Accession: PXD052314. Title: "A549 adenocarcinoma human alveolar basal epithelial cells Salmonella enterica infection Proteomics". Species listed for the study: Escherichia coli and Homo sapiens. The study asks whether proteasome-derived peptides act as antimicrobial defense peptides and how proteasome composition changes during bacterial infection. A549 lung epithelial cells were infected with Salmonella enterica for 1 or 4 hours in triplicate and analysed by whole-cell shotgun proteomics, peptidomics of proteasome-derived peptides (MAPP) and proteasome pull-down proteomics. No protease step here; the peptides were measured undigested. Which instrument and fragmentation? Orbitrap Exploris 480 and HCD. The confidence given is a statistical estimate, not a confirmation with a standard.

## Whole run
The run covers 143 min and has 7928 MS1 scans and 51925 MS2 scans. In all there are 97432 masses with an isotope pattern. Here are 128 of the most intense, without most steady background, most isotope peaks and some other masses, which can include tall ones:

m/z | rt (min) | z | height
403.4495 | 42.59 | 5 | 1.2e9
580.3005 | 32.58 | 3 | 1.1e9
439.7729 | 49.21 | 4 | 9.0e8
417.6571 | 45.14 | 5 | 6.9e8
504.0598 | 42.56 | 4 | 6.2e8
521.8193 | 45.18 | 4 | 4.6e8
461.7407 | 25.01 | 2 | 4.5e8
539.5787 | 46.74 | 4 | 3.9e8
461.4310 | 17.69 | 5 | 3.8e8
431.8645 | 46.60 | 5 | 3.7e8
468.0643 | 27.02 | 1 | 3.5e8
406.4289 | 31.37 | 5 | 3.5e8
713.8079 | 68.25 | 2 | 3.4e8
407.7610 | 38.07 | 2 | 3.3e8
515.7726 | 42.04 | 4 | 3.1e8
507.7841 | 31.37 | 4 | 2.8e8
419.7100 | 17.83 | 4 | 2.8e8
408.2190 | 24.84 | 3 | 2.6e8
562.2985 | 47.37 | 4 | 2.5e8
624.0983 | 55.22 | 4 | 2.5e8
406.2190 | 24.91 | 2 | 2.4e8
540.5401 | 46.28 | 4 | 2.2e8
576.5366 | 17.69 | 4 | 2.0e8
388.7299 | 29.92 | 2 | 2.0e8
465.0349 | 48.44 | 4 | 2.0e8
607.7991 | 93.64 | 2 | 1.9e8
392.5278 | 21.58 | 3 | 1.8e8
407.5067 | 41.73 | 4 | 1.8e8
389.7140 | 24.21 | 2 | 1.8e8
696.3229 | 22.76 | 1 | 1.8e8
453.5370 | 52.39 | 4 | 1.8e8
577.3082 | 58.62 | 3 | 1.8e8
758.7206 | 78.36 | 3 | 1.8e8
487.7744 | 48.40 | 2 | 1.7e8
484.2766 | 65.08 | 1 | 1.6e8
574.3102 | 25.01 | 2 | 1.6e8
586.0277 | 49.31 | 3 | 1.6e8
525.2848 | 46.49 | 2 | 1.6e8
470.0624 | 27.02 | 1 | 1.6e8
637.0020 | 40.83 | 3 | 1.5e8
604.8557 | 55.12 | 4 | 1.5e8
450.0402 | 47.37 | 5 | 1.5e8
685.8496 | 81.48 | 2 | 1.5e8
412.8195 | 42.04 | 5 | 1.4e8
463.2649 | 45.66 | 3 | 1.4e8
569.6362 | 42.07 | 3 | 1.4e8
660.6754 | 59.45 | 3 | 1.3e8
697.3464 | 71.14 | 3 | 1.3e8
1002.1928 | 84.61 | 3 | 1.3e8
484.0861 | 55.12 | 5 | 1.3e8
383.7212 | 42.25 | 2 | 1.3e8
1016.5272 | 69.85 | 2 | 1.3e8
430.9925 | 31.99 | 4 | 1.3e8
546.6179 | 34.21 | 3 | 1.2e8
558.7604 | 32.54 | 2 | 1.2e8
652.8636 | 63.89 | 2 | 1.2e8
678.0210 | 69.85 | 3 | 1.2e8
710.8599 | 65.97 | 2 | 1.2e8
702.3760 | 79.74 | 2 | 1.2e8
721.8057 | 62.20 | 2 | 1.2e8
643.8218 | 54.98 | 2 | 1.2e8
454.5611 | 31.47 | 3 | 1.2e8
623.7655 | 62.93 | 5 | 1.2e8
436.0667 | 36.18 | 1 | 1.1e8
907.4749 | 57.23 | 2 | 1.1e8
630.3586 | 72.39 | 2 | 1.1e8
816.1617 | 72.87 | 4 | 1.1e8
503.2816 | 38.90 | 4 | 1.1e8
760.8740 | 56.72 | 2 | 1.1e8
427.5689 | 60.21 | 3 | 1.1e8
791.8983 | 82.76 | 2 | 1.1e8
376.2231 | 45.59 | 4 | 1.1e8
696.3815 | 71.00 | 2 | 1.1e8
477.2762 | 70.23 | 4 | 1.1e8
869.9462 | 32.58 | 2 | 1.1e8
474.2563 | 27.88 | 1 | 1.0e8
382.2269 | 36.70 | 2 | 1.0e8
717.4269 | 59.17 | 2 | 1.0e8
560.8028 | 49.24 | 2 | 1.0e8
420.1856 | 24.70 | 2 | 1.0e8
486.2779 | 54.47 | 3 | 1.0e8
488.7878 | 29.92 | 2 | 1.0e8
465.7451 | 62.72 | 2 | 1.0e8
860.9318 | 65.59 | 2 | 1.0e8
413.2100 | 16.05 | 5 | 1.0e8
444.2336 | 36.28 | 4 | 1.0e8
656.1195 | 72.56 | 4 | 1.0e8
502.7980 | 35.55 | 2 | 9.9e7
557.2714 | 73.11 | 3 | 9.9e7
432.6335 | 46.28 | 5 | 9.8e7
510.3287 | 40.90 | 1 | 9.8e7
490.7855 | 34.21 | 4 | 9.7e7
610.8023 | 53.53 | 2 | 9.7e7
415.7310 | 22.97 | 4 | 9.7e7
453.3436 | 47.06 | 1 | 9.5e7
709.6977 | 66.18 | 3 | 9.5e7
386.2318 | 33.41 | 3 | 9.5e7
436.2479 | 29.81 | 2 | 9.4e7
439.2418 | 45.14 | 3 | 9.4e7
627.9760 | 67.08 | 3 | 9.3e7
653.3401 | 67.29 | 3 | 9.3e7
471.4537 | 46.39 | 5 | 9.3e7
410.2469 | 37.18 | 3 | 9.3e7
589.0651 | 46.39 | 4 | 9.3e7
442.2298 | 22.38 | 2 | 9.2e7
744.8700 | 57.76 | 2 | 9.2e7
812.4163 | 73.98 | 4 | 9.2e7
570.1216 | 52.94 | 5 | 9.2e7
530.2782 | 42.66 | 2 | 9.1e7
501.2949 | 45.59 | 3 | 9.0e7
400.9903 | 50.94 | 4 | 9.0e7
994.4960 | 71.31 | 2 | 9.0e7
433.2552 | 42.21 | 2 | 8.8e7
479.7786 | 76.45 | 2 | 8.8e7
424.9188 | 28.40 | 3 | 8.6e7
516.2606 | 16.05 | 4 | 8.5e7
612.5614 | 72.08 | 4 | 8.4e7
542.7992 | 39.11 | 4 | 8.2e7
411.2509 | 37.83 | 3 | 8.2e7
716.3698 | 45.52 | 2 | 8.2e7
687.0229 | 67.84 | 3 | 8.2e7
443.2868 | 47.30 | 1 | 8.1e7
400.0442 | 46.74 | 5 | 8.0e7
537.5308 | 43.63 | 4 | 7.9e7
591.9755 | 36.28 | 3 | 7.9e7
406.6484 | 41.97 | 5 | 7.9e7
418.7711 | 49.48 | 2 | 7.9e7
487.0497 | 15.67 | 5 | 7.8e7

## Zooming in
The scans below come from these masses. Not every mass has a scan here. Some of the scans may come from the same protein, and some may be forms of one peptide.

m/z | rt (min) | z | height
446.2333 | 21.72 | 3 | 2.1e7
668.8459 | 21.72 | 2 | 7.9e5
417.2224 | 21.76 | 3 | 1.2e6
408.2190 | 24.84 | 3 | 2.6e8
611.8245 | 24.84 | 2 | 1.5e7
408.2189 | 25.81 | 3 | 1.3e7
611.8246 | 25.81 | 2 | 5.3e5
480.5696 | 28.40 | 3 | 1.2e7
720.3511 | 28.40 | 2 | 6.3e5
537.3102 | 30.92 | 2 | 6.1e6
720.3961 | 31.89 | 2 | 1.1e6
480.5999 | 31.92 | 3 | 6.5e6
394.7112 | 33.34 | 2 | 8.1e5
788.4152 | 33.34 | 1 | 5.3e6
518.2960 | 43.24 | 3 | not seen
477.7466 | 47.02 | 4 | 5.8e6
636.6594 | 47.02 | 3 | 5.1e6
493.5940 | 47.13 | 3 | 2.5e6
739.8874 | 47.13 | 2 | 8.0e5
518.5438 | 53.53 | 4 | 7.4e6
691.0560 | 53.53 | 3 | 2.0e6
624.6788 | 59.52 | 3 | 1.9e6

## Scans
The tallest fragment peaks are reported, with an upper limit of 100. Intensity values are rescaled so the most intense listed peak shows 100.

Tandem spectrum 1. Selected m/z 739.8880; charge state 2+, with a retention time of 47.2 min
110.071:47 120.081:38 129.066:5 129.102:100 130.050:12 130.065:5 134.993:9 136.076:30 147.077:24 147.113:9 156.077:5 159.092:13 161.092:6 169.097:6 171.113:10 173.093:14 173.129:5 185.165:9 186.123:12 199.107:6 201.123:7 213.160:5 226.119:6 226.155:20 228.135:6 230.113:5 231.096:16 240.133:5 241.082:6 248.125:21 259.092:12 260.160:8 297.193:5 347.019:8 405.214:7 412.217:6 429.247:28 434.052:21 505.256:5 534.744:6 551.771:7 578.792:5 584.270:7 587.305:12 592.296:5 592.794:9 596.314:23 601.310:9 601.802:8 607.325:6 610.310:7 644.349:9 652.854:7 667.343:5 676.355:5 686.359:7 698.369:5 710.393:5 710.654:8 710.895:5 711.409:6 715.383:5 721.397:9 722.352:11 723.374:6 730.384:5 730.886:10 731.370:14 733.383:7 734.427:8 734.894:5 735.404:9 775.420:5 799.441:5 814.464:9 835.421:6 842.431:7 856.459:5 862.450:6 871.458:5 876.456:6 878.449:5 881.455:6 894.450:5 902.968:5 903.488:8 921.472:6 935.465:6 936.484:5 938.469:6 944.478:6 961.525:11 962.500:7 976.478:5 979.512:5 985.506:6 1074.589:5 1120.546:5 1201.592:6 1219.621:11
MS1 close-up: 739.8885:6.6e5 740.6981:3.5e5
Putative peptide: EEFKKLNCQVIGA
Confidence: very likely
Fragment annotation: imm. F = 120.081, y2-H2O = 129.066, y2 = 147.077, a2 = 231.096, b2-H2O = 241.082, b2 = 259.092, y3 = 260.160, EFK internal = 405.214, b9-H2O 2+ = 551.771, b10-H2O 2+ = 601.310, b10-NH3 2+ = 601.802, b10 2+ = 610.310, b12-H2O 2+ = 686.359, p-H2O 2+ = 730.886, p-NH3 2+ = 731.370, b7-H2O = 871.458, b9 = 1120.546, b10-H2O = 1201.592, b10 = 1219.621

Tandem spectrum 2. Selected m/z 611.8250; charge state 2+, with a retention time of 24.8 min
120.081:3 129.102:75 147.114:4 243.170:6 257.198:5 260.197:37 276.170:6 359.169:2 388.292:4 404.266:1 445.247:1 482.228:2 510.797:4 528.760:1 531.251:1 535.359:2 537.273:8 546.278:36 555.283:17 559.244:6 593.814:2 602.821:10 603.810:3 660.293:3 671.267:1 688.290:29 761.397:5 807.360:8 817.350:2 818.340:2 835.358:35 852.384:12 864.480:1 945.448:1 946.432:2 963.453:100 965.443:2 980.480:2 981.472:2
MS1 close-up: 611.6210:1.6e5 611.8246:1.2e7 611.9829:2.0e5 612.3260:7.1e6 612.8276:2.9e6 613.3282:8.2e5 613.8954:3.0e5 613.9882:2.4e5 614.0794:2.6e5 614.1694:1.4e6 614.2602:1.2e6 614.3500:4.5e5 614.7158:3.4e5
Putative peptide: SDRAEEFKKL
Confidence: near certain
Fragment annotation: imm. F = 120.081, y2-NH3 = 243.170, KK internal = 257.198, y2 = 260.197, FK internal = 276.170, b3 = 359.169, y3 = 388.292, FKK internal = 404.266, b8 2+ = 482.228, y8 2+ = 510.797, a5 = 531.251, y4 = 535.359, b9-H2O 2+ = 537.273, b9 2+ = 546.278, b5 = 559.244, p-H2O 2+ = 602.821, a6 = 660.293, b6-NH3 = 671.267, b6 = 688.290, a7 = 807.360, b7-H2O = 817.350, b7-NH3 = 818.340, b7 = 835.358, y7 = 864.480, b8-H2O = 945.448, b8-NH3 = 946.432, b8 = 963.453

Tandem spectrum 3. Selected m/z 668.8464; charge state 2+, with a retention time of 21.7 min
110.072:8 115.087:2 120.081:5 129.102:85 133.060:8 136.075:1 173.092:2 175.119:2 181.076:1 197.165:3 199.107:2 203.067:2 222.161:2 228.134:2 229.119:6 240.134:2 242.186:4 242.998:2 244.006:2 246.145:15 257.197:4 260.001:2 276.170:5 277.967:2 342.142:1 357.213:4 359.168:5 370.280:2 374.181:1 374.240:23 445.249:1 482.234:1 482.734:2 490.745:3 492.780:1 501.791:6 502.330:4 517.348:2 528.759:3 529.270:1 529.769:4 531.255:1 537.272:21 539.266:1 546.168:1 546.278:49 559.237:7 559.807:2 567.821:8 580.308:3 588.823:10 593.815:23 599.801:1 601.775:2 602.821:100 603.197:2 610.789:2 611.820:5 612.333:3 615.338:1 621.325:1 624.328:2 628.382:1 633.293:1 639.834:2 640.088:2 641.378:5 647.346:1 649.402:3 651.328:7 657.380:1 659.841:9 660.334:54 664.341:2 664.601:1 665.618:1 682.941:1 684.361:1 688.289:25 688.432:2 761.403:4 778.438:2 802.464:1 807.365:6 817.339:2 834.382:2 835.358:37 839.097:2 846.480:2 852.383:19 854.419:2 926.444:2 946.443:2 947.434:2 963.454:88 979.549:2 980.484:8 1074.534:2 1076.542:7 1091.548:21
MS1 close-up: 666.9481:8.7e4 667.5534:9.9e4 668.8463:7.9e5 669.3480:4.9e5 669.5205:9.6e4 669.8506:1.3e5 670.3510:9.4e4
Compared with scan 2, the neutral mass is about 114.04 Da heavier. The peaks in common include scan 2's b3, b6, b7, b8, b8 2+ and b9 2+. Moved by the same mass, divided by the ion's charge: scan 2's y2 to 374.240 (y3 here), y3 to 502.330 (y4 here), y4 to 649.402 (y5 here), y8 2+ to 567.821 (y9 2+ here).
Putative peptide: SDRAEEFKKLN
Confidence: near certain
Fragment annotation: imm. F = 120.081, y1 = 133.060, b2 = 203.067, y2-H2O = 228.134, y2-NH3 = 229.119, KL internal = 242.186, y2 = 246.145, KK internal = 257.197, FK internal = 276.170, b3-NH3 = 342.142, y3-NH3 = 357.213, b3 = 359.168, KKL internal = 370.280, y3 = 374.240, b8 2+ = 482.234, y4 = 502.330, FKKL internal = 517.348, b9-H2O 2+ = 537.272, b9 2+ = 546.278, y9 2+ = 567.821, b10-H2O 2+ = 593.815, b10 2+ = 602.821, y5 = 649.402, p-H2O 2+ = 659.841, p-NH3 2+ = 660.334, b6 = 688.289, y6 = 778.438, a7 = 807.365, b7-H2O = 817.339, b7 = 835.358, b8 = 963.454, b9 = 1091.548

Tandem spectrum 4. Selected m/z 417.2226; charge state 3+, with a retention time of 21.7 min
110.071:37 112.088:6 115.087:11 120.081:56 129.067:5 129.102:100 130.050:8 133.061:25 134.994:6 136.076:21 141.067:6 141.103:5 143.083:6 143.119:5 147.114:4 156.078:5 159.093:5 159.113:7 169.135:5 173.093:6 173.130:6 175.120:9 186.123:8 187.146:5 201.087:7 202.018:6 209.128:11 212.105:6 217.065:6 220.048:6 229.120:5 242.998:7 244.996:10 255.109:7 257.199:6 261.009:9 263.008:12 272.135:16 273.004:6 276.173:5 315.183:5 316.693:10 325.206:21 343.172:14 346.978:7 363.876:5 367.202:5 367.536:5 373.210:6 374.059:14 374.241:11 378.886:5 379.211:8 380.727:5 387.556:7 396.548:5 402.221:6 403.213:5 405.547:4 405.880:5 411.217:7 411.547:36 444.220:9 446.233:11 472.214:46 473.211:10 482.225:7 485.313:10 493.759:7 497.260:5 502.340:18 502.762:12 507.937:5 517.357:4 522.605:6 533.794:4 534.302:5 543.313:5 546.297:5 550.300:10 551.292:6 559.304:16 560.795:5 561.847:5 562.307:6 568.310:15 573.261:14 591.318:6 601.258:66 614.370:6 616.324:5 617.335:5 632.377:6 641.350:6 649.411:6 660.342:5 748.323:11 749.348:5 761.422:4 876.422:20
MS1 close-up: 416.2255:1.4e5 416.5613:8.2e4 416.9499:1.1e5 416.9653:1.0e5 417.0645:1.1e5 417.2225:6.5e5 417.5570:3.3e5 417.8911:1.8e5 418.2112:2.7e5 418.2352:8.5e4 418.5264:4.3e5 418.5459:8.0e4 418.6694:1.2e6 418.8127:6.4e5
Against scan 3, the neutral mass is about 87.03 Da lighter. The peaks in common include scan 3's y1, y3, y4 and y5. Shifted by that mass, divided by the ion's charge: that scan's b3 to 272.135 (b2 here), b6 to 601.258 (b5 here), b7 to 748.323 (b6 here), b8 to 876.422 (b7 here), b9 2+ to 502.762 (b8 2+ here).
Putative peptide: DRAEEFKKLN
Confidence: near certain
Fragment annotation: imm. R-NH3 = 112.088, imm. F = 120.081, y1 = 133.061, AE-CO internal = 173.093, AE internal = 201.087, y2-NH3 = 229.120, b2-NH3 = 255.109, KK internal = 257.199, b2 = 272.135, FK internal = 276.173, a3 = 315.183, y5-NH3 2+ = 316.693, y5 2+ = 325.206, b3 = 343.172, y3 = 374.241, y6-H2O 2+ = 380.727, p-H2O 3+ = 411.217, p-NH3 3+ = 411.547, a4 = 444.220, b4 = 472.214, y4-NH3 = 485.313, b8-H2O 2+ = 493.759, y4 = 502.340, b8 2+ = 502.762, b9-H2O 2+ = 550.300, b9 2+ = 559.304, a5 = 573.261, b5 = 601.258, y5-NH3 = 632.377, y5 = 649.411, b6 = 748.323, y6-NH3 = 761.422, b7 = 876.422

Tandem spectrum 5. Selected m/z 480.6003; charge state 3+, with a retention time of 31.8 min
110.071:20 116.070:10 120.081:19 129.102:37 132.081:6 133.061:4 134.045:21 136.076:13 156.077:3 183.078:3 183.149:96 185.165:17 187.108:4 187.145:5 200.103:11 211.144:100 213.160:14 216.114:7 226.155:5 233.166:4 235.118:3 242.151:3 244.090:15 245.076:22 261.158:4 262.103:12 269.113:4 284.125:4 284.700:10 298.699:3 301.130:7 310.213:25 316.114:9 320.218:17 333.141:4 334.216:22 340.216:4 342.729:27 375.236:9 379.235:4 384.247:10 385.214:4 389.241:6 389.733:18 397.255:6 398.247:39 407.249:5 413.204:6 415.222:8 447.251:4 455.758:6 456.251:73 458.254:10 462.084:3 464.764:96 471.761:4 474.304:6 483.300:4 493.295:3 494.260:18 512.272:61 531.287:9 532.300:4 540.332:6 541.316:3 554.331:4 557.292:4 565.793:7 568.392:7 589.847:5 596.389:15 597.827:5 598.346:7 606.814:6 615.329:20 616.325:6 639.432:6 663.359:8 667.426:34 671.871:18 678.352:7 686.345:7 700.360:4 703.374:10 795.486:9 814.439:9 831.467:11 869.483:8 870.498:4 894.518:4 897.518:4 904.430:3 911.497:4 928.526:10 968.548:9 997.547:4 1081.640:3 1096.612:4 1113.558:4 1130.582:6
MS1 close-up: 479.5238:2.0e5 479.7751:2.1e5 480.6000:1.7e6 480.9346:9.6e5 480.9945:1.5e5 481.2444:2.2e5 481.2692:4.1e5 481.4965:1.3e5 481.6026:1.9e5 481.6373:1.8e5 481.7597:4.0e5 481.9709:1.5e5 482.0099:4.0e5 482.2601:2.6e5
Putative peptide: PLVSDPKRTIAQD
Confidence: near certain
Fragment annotation: y1 = 134.045, a2 = 183.149, LV-CO internal = 185.165, VS internal = 187.108, AQ internal = 200.103, b2 = 211.144, LV internal = 213.160, PK internal = 226.155, y2-H2O = 244.090, y2-NH3 = 245.076, y2 = 262.103, b3 = 310.213, y3-NH3 = 316.114, y3 = 333.141, b4-H2O = 379.235, LVSD internal = 415.222, y8-H2O 2+ = 455.758, y8-NH3 2+ = 456.251, y8 2+ = 464.764, PKRT internal = 483.300, b5-H2O = 494.260, b5 = 512.272, b10 2+ = 554.331, y10 2+ = 565.793, b11 2+ = 589.847, PKRTI internal = 596.389, y11-NH3 2+ = 606.814, y11 2+ = 615.329, y12-NH3 2+ = 663.359, PKRTIA internal = 667.426, y12 2+ = 671.871, y6-NH3 = 686.345, y6 = 703.374, y7-NH3 = 814.439, y7 = 831.467, y8-NH3 = 911.497, y8 = 928.526, y10-NH3 = 1113.558, y10 = 1130.582

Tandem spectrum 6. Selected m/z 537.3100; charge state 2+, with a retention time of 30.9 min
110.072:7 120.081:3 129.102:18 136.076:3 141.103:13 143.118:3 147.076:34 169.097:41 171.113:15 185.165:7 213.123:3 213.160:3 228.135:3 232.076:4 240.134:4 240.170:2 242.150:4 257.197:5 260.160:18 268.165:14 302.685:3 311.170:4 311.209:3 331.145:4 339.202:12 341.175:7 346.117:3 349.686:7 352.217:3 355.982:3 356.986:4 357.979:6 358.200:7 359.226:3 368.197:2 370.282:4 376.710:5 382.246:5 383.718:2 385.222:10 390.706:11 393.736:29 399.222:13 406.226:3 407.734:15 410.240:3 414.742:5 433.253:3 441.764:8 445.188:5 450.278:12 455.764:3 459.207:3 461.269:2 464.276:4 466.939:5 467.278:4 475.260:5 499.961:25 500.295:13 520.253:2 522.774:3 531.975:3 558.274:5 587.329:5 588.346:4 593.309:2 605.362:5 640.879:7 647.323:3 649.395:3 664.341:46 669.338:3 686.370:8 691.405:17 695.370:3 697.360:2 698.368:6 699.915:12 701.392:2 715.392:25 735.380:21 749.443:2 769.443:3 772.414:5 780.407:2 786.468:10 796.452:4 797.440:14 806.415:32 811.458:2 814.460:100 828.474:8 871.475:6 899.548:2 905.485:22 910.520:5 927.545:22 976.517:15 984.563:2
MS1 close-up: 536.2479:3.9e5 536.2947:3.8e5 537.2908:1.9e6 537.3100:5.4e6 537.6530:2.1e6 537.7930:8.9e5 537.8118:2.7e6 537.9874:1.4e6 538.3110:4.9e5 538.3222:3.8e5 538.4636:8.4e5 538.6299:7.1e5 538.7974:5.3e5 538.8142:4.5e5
Against scan 1, the neutral mass is about 405.16 Da lighter. Shared peaks include scan 1's y2 and y3. Moved by the same mass, divided by the ion's charge: scan 1's b9 to 715.392 (b6 here), b10 to 814.460 (b7 here), b10 2+ to 407.734 (b7 2+ here).
Putative peptide: KKLNCQVIGA
Confidence: near certain
Fragment annotation: y2 = 147.076, b2-NH3 = 240.170, y3-H2O = 242.150, b2 = 257.197, y3 = 260.160, LNC internal = 331.145, NCQ internal = 346.117, b6-NH3 2+ = 349.686, b6 2+ = 358.200, y4 = 359.226, b3 = 370.282, b7-NH3 2+ = 399.222, b7 2+ = 407.734, NCQV internal = 445.188, b8-NH3 2+ = 455.764, b8 2+ = 464.276, b5 = 587.329, b6-NH3 = 698.368, b6 = 715.392, a7 = 786.468, b7-H2O = 796.452, b7-NH3 = 797.440, b7 = 814.460, a8 = 899.548, b8-NH3 = 910.520, b8 = 927.545, b9 = 984.563
Likely also present: PAVAAPAYSRA, 2+, precursor 537.29. Ions: b2 = 169.097, b3 = 268.165, b4 = 339.202, b5 = 410.240, y6 = 664.341, y7 = 735.380, y8 = 806.415, y9 = 905.485, y10 = 976.517

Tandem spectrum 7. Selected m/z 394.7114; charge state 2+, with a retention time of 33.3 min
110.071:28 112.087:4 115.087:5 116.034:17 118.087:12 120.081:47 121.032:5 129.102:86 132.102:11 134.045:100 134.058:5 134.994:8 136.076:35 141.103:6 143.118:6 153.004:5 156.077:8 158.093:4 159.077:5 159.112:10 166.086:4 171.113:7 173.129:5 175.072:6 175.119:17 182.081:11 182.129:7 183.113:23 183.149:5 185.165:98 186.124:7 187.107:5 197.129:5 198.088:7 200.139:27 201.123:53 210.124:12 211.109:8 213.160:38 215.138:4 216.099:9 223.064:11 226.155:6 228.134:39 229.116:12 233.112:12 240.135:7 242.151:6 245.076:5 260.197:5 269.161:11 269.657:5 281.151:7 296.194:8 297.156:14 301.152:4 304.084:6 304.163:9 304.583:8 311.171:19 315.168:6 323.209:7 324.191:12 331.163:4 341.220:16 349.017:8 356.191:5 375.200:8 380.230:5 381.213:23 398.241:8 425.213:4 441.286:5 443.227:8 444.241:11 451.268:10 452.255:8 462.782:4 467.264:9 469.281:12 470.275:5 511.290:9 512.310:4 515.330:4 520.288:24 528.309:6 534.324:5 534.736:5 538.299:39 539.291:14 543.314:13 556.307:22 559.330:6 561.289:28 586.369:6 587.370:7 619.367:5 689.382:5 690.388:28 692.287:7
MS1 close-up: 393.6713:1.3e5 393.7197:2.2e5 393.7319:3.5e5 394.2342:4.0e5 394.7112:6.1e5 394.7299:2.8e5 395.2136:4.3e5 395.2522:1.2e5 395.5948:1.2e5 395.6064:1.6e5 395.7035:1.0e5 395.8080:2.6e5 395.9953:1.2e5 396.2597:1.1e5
Putative peptide: QVIGASVD
Confidence: very likely
Fragment annotation: y1-H2O = 116.034, y1 = 134.045, GAS-H2O internal = 198.088, a2 = 200.139, b2-H2O = 210.124, b2-NH3 = 211.109, GAS internal = 216.099, b2 = 228.134, y2 = 233.112, IGA internal = 242.151, GASV internal = 315.168, b3-H2O = 323.209, b3-NH3 = 324.191, b3 = 341.220, b4-H2O = 380.230, b4-NH3 = 381.213, b4 = 398.241, a5 = 441.286, b5-H2O = 451.268, b5-NH3 = 452.255, b5 = 469.281, b6-H2O = 538.299, b6-NH3 = 539.291, b6 = 556.307, y6 = 561.289

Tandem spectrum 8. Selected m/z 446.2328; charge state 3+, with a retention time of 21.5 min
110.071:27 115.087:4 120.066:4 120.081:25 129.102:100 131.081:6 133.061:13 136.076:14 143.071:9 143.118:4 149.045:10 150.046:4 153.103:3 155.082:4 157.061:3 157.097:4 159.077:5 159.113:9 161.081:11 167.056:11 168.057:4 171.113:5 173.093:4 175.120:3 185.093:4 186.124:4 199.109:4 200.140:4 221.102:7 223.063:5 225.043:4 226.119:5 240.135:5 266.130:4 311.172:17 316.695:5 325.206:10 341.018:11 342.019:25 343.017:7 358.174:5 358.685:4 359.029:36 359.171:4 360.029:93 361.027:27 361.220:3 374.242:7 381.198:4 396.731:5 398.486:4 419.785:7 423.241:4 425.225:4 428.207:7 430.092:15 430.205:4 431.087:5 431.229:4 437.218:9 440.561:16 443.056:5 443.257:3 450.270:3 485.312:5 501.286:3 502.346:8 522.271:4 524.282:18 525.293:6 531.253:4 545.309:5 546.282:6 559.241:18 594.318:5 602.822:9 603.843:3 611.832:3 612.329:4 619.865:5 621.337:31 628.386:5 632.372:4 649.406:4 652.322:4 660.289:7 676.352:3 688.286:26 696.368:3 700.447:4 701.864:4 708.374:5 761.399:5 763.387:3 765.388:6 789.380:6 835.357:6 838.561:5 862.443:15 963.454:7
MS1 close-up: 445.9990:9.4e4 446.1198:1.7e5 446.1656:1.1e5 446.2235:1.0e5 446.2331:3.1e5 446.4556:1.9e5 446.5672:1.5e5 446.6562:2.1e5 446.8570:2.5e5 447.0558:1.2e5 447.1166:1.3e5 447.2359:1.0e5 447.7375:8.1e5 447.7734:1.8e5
Same neutral mass as scan 3, at another charge and at about the same time. The peaks in common include scan 3's b6, b7, b8, b9 2+, b10 2+, y1, y3 and y5.
Putative peptide: SDRAEEFKKLN
Confidence: near certain
Fragment annotation: imm. F = 120.081, y1 = 133.061, y5-NH3 2+ = 316.695, y5 2+ = 325.206, b3 = 359.171, y3 = 374.242, b4 = 430.205, p-NH3 3+ = 440.561, y4-NH3 = 485.312, a5 = 531.253, b9 2+ = 546.282, b5 = 559.241, b10-NH3 2+ = 594.318, b10 2+ = 602.822, y5-NH3 = 632.372, y5 = 649.406, b6 = 688.286, b7 = 835.357, b8 = 963.454

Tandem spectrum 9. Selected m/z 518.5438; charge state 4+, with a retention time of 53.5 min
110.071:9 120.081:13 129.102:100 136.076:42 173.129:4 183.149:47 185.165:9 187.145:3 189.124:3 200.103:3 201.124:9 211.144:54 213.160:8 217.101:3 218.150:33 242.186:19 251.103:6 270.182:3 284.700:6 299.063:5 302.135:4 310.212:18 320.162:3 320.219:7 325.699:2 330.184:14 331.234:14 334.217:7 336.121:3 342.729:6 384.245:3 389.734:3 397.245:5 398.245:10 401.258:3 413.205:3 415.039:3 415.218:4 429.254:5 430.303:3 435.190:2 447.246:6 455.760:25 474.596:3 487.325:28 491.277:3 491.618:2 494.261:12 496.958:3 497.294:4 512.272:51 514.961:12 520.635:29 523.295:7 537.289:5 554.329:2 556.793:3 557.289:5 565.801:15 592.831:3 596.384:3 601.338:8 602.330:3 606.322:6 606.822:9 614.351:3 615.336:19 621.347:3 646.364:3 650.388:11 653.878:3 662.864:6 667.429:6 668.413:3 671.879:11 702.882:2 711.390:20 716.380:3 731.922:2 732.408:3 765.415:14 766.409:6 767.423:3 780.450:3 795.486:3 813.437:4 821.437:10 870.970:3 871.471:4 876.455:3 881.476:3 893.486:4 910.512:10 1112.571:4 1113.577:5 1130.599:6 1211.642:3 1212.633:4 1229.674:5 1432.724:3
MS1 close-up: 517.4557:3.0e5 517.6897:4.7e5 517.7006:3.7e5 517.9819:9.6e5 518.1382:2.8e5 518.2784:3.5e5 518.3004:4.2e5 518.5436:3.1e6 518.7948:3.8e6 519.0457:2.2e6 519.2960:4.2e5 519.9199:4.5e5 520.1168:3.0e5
Relative to scan 5, the neutral mass is about 631.37 Da heavier. The peaks in common include scan 5's b2, b3, b5 and b10 2+. Moved by the same mass, divided by the ion's charge: that scan's y1 to 765.415 (y7 here), y8 2+ to 780.450 (y14 2+ here), y10 2+ to 881.476 (y16 2+ here).
Putative peptide: PLVSDPKRTIAQDYGVLKA
Confidence: near certain
Fragment annotation: imm. Y = 136.076, a2 = 183.149, LV-CO internal = 185.165, AQ internal = 200.103, y2-NH3 = 201.124, b2 = 211.144, LV internal = 213.160, y2 = 218.150, LK internal = 242.186, GVL internal = 270.182, VSD internal = 302.135, b3 = 310.212, YGV internal = 320.162, y6 2+ = 325.699, y3 = 331.234, DYG internal = 336.121, b4 = 397.245, LVSD internal = 415.218, y4 = 430.303, DYGV internal = 435.190, b13 3+ = 474.596, y5 = 487.325, b5-H2O = 494.261, b5 = 512.272, y14 3+ = 520.635, b10 2+ = 554.329, PKRTI internal = 596.384, y6 = 650.388, b12 2+ = 653.878, PKRTIA internal = 667.429, b13-NH3 2+ = 702.882, b13 2+ = 711.390, y13 2+ = 731.922, y7 = 765.415, y14 2+ = 780.450, b15 2+ = 821.437, b16 2+ = 870.970, b16 2+ isotope = 871.471, y8-NH3 = 876.455, y16 2+ = 881.476

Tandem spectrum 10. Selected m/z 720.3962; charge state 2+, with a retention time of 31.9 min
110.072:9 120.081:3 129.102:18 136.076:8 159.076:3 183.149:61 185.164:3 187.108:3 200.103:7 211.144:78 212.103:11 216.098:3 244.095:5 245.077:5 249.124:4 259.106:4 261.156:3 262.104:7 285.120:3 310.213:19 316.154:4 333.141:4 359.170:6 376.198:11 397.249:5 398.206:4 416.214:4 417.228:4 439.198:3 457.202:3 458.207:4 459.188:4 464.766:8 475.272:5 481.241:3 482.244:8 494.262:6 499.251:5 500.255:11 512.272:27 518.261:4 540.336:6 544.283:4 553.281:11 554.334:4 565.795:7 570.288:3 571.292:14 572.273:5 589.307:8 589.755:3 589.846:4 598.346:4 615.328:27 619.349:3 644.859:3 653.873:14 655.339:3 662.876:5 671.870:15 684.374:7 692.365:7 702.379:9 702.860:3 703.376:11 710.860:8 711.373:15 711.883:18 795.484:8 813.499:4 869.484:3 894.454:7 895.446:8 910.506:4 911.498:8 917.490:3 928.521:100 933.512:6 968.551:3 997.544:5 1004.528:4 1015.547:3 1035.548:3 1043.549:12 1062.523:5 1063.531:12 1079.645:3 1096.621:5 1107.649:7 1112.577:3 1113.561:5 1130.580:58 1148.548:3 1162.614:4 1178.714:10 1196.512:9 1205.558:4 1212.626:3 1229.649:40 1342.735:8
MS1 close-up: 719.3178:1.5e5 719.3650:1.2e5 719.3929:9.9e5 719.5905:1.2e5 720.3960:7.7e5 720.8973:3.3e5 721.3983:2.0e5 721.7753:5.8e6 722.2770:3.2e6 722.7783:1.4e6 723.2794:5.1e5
Same neutral mass as scan 5, in a different charge state and at about the same time. The peaks in common include scan 5's y3, y6, y8, y8 2+, y10, y10 2+, y11 2+ and y12 2+.
Putative peptide: PLVSDPKRTIAQD
Confidence: near certain
Fragment annotation: a2 = 183.149, VS internal = 187.108, AQ internal = 200.103, b2 = 211.144, y2-H2O = 244.095, y2-NH3 = 245.077, y2 = 262.104, b3 = 310.213, y3 = 333.141, b4 = 397.249, y8 2+ = 464.766, b5-H2O = 494.262, b5 = 512.272, b10 2+ = 554.334, y10 2+ = 565.795, b11 2+ = 589.846, y11 2+ = 615.328, b12 2+ = 653.873, y12 2+ = 671.870, y6 = 703.376, p-NH3 2+ = 711.883, y8-H2O = 910.506, y8-NH3 = 911.498, y8 = 928.521, y9 = 1043.549, b10 = 1107.649, y10-H2O = 1112.577, y10-NH3 = 1113.561, y10 = 1130.580, y11-NH3 = 1212.626, y11 = 1229.649, y12 = 1342.735

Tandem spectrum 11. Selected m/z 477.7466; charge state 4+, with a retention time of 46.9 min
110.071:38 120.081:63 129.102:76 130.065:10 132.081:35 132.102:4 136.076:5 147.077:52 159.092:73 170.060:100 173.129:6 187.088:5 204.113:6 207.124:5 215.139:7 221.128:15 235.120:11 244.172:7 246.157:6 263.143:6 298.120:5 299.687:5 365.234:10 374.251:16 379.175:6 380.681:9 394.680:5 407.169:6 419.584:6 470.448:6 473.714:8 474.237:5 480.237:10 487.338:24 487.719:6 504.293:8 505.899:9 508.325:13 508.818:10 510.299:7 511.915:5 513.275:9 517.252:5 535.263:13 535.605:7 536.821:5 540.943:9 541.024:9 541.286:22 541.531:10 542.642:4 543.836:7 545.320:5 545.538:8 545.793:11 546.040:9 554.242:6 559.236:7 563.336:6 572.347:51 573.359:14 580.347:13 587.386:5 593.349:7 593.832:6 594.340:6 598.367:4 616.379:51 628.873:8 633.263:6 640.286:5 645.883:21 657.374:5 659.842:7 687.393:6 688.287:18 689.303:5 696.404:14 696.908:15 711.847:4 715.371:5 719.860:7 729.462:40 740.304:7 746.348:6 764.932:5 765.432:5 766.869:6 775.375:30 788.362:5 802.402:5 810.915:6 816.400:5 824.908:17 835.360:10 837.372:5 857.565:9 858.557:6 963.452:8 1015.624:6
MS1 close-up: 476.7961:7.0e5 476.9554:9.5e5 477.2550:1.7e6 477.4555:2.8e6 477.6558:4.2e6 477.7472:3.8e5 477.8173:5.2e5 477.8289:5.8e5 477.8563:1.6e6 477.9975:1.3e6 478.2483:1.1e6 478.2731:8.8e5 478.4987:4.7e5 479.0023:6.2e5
Relative to scan 1, the neutral mass is about 429.20 Da heavier. Shared peaks include that scan's y2. Shifted by that mass, divided by the ion's charge: that scan's b2 to 688.287 (b6 here), b10 2+ to 824.908 (b14 2+ here).
Putative peptide: SDRAEEFKKLNCQVIGA
Confidence: near certain
Fragment annotation: imm. F = 120.081, y2 = 147.077, b8-NH3 2+ = 473.714, b13 3+ = 517.252, b11 2+ = 659.842, b6 = 688.287, b13-NH3 2+ = 766.869, b13 2+ = 775.375, b14-NH3 2+ = 816.400, b14 2+ = 824.908, b7 = 835.360, b8 = 963.452

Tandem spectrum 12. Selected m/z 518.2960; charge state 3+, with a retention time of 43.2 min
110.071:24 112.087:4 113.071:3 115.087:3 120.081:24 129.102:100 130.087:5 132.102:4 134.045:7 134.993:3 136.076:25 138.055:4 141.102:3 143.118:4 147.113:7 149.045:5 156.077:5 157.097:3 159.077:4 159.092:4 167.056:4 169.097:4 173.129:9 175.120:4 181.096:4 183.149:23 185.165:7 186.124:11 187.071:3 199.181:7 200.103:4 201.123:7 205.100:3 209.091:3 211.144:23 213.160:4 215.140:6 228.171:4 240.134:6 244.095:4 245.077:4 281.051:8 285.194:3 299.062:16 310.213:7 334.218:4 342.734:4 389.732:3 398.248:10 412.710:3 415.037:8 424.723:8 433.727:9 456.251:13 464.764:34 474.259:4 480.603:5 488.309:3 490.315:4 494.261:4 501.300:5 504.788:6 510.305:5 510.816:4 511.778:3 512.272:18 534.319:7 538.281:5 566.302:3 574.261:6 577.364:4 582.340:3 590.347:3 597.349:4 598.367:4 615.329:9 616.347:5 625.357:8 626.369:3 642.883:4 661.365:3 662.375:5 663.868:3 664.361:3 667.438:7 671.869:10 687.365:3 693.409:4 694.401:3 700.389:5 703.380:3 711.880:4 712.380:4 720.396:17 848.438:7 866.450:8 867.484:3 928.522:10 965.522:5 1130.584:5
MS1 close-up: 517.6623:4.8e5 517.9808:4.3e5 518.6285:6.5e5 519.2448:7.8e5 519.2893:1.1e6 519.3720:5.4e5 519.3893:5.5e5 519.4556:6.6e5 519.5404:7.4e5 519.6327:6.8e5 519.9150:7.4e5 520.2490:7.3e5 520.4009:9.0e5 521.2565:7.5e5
Relative to scan 5, this peptide measures about 113.09 Da heavier. Shared peaks include that scan's y1, y6, y8, y8 2+, y10, y11 2+ and y12 2+. Moved by the same mass: that scan's b5 to 625.357 (b6 here).
Putative peptide: IPLVSDPKRTIAQD
Confidence: very likely
Fragment annotation: imm. R-NH3 = 112.087, y1 = 134.045, a2 = 183.149, b2 = 211.144, y2-H2O = 244.095, y2-NH3 = 245.077, PLV internal = 310.213, y8-NH3 2+ = 456.251, y8 2+ = 464.764, y13 3+ = 480.603, PLVSD internal = 512.272, y11 2+ = 615.329, b6 = 625.357, y12 2+ = 671.869, y6 = 703.380, y13-NH3 2+ = 711.880, y13-NH3 2+ isotope = 712.380, y13 2+ = 720.396, y8 = 928.522, y10 = 1130.584

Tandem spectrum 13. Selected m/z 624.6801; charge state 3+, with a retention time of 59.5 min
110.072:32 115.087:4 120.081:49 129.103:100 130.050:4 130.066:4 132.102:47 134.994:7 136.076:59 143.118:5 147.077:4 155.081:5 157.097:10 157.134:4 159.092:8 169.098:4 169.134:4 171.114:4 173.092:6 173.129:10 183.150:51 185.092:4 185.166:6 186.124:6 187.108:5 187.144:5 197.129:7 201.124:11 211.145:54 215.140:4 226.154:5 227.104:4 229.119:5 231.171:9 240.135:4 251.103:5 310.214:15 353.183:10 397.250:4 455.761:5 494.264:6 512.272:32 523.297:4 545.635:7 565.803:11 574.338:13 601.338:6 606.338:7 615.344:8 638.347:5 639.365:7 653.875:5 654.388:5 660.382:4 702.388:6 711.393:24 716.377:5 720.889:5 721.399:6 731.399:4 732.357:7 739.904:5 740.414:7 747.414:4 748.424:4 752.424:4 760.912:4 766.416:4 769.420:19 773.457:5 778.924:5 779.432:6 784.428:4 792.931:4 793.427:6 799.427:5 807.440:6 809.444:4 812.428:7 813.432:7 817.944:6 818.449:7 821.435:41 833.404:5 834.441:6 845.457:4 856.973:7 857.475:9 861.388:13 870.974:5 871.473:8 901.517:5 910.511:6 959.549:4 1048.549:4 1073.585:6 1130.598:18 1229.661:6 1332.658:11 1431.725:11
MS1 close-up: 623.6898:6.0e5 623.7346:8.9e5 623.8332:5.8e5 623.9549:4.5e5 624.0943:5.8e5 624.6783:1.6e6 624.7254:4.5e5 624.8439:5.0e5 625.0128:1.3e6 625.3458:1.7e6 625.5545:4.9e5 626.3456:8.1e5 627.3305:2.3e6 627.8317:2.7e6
Compared with scan 9, this peptide measures about 199.13 Da lighter. The peaks in common include scan 9's b2, b3, b4, b5, b12 2+, b13 2+, b15 2+ and b16 2+. Shifted by that mass: scan 9's y3 to 132.102 (y1 here), y4 to 231.171 (y2 here).
Putative peptide: PLVSDPKRTIAQDYGVL
Confidence: near certain
Fragment annotation: y1 = 132.102, imm. Y = 136.076, a2 = 183.150, b2 = 211.145, y2 = 231.171, b3 = 310.214, b4 = 397.250, b5-H2O = 494.264, b5 = 512.272, b12 2+ = 653.875, b13-H2O 2+ = 702.388, b13 2+ = 711.393, b14 2+ = 792.931, b14 2+ isotope = 793.427, b15-H2O 2+ = 812.428, b15 2+ = 821.435, b16 2+ = 870.974, b16 2+ isotope = 871.473

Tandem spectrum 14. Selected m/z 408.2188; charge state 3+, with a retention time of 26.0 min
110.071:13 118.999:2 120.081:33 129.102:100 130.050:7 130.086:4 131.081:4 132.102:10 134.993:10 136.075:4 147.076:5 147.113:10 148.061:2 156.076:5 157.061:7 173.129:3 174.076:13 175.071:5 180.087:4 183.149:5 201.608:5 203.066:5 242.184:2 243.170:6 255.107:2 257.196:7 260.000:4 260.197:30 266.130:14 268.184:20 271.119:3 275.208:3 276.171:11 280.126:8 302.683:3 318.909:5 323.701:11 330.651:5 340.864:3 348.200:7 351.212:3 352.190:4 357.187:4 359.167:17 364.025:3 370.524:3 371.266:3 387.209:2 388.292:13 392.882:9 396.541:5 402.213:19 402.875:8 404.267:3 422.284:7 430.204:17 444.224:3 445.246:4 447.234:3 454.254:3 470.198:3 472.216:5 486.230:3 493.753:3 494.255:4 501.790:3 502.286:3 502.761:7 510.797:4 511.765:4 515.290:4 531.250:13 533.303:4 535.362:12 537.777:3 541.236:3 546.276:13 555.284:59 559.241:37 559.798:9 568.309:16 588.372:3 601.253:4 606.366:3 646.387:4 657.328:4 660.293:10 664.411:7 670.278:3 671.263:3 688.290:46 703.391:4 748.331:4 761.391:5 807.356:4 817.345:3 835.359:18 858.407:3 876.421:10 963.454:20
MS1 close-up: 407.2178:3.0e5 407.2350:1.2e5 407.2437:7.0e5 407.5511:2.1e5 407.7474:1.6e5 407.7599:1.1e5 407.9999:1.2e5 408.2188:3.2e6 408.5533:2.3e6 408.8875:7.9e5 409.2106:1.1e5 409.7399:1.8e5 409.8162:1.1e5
Same neutral mass as scan 2, at another charge. Shared peaks include that scan's b6, b7, b8, b9 2+, y2, y3, y4 and y8 2+.
Putative peptide: SDRAEEFKKL
Confidence: near certain
Fragment annotation: imm. F = 120.081, y1 = 132.102, a2 = 175.071, b3 2+ = 180.087, b2 = 203.066, y2-H2O = 242.184, y2-NH3 = 243.170, KK internal = 257.196, y2 = 260.197, y4 2+ = 268.184, b5-H2O 2+ = 271.119, FK internal = 276.171, b5 2+ = 280.126, y5-H2O 2+ = 323.701, y8 3+ = 340.864, RAE internal = 357.187, b3 = 359.167, y3-NH3 = 371.266, y3 = 388.292, p-H2O 3+ = 402.213, FKK internal = 404.267, b4 = 430.204, DRAE internal = 472.216, RAEE internal = 486.230, y8-H2O 2+ = 501.790, y8-NH3 2+ = 502.286, y8 2+ = 510.797, y4 = 535.362, b5-H2O = 541.236, b9 2+ = 546.276, y9-NH3 2+ = 559.798, y9 2+ = 568.309, y5-H2O = 646.387, a6 = 660.293, b6-H2O = 670.278, b6-NH3 = 671.263, b6 = 688.290, b7-H2O = 817.345, b7 = 835.359, b8 = 963.454

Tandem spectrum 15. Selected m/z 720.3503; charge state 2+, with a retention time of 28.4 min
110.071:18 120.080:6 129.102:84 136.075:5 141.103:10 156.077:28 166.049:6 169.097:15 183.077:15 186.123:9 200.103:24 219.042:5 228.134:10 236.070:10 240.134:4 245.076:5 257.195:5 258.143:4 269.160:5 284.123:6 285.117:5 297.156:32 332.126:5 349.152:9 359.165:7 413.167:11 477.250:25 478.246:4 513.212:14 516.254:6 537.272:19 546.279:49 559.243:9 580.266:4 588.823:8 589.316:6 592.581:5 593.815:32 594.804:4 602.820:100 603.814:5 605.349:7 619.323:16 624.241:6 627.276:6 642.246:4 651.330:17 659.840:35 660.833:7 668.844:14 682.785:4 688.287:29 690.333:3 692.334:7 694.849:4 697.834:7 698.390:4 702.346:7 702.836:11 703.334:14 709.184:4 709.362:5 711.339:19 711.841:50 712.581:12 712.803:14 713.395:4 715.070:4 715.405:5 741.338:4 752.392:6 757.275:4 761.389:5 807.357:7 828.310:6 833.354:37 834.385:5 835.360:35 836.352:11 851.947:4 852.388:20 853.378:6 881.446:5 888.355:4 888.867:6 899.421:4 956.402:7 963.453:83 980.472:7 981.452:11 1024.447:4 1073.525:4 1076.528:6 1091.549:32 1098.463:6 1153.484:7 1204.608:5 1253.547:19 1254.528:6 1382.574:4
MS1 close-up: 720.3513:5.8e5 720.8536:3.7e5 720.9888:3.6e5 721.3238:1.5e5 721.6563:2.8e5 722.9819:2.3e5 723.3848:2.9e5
Relative to scan 3, the neutral mass is about 103.01 Da heavier. Recurring here: that scan's b3, b6, b7, b8, b9, b9 2+ and b10 2+. Moved by the same mass: that scan's y1 to 236.070 (y2 here), y2 to 349.152 (y3 here), y3 to 477.250 (y4 here), y4 to 605.349 (y5 here), y6 to 881.446 (y7 here).
Putative peptide: SDRAEEFKKLNC
Confidence: near certain
Fragment annotation: imm. F = 120.080, y2-NH3 = 219.042, LN internal = 228.134, y2 = 236.070, KK internal = 257.195, y3-NH3 = 332.126, y3 = 349.152, b3 = 359.165, y4 = 477.250, b9-H2O 2+ = 537.272, b9 2+ = 546.279, b5 = 559.243, b10-H2O 2+ = 593.815, b10 2+ = 602.820, y5 = 605.349, y10 2+ = 619.323, b11-NH3 2+ = 651.330, b11 2+ = 659.840, b6 = 688.287, p-H2O 2+ = 711.339, p-NH3 2+ = 711.841, b7 = 835.360, y7 = 881.446, b8 = 963.453, b9-H2O = 1073.525, b9 = 1091.549

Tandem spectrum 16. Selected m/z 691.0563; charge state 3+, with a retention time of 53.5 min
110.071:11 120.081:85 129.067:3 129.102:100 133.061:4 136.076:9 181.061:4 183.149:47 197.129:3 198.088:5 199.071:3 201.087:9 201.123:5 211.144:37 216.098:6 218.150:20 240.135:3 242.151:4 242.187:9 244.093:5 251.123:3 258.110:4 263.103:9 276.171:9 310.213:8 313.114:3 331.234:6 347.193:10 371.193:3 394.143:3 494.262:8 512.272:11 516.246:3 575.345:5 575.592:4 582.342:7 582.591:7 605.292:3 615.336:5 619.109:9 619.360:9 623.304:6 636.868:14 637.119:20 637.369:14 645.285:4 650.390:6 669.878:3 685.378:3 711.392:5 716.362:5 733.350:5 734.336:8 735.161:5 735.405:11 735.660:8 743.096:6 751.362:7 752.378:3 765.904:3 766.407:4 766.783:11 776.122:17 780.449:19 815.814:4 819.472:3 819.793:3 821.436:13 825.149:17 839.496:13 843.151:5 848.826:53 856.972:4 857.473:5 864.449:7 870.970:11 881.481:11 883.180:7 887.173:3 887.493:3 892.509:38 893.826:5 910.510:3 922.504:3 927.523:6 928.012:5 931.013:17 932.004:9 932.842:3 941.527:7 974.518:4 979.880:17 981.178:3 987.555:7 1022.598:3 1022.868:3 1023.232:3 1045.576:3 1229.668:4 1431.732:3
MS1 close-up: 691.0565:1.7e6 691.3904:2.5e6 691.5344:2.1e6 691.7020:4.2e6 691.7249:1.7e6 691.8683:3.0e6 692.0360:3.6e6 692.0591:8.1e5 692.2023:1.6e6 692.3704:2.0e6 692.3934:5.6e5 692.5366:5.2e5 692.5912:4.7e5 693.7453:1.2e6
Same neutral mass as scan 9, at another charge and at about the same time. Recurring here: scan 9's b13 2+, b15 2+, b16 2+, y2, y3, y6, y14 2+ and y16 2+.
Putative peptide: PLVSDPKRTIAQDYGVLKA
Confidence: very likely
Fragment annotation: imm. Y = 136.076, a2 = 183.149, y2-NH3 = 201.123, b2 = 211.144, y2 = 218.150, b3 = 310.213, y3 = 331.234, b5-H2O = 494.262, b5 = 512.272, y6 = 650.390, p-NH3 3+ = 685.378, b13 2+ = 711.392, y14 2+ = 780.449, b15 2+ = 821.436, b16 2+ = 870.970, y16 2+ = 881.481, y17-NH3 2+ = 922.504, y17 2+ = 931.013, y18 2+ = 987.555

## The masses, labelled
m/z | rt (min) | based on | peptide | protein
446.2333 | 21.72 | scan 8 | SDRAEEFKKLN | PRDX1
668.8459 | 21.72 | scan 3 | SDRAEEFKKLN | PRDX1
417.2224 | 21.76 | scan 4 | DRAEEFKKLN | PRDX1
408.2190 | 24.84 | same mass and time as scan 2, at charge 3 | SDRAEEFKKL | PRDX1
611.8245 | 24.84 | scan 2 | SDRAEEFKKL | PRDX1
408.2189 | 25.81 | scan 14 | SDRAEEFKKL | PRDX1
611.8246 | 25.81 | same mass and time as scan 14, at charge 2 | SDRAEEFKKL | PRDX1
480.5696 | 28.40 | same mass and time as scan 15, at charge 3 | SDRAEEFKKLNC | PRDX1
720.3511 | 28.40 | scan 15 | SDRAEEFKKLNC | PRDX1
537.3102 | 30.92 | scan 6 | KKLNCQVIGA | PRDX1
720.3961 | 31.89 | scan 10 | PLVSDPKRTIAQD | PRDX1
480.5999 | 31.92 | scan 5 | PLVSDPKRTIAQD | PRDX1
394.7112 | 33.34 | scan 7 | QVIGASVD | PRDX1
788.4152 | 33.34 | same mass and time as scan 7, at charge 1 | QVIGASVD | PRDX1
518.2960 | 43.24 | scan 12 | IPLVSDPKRTIAQD | PRDX1
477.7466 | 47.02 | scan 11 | SDRAEEFKKLNCQVIGA | PRDX1
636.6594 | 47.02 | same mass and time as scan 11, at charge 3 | SDRAEEFKKLNCQVIGA | PRDX1
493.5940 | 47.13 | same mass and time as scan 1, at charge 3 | EEFKKLNCQVIGA | PRDX1
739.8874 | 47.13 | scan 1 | EEFKKLNCQVIGA | PRDX1
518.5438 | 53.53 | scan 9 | PLVSDPKRTIAQDYGVLKA | PRDX1
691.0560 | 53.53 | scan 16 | PLVSDPKRTIAQDYGVLKA | PRDX1
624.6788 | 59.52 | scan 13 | PLVSDPKRTIAQDYGVL | PRDX1

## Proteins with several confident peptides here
- Scans 1, 2, 3, 4, 5, 6, 7, 8, 9, 10, 11, 12, 13, 14, 15 and 16: 12 peptides of Peroxiredoxin-1 (PRDX1, Q06830). These scans cover residues 60-79 and 102-121 of its 199 residues.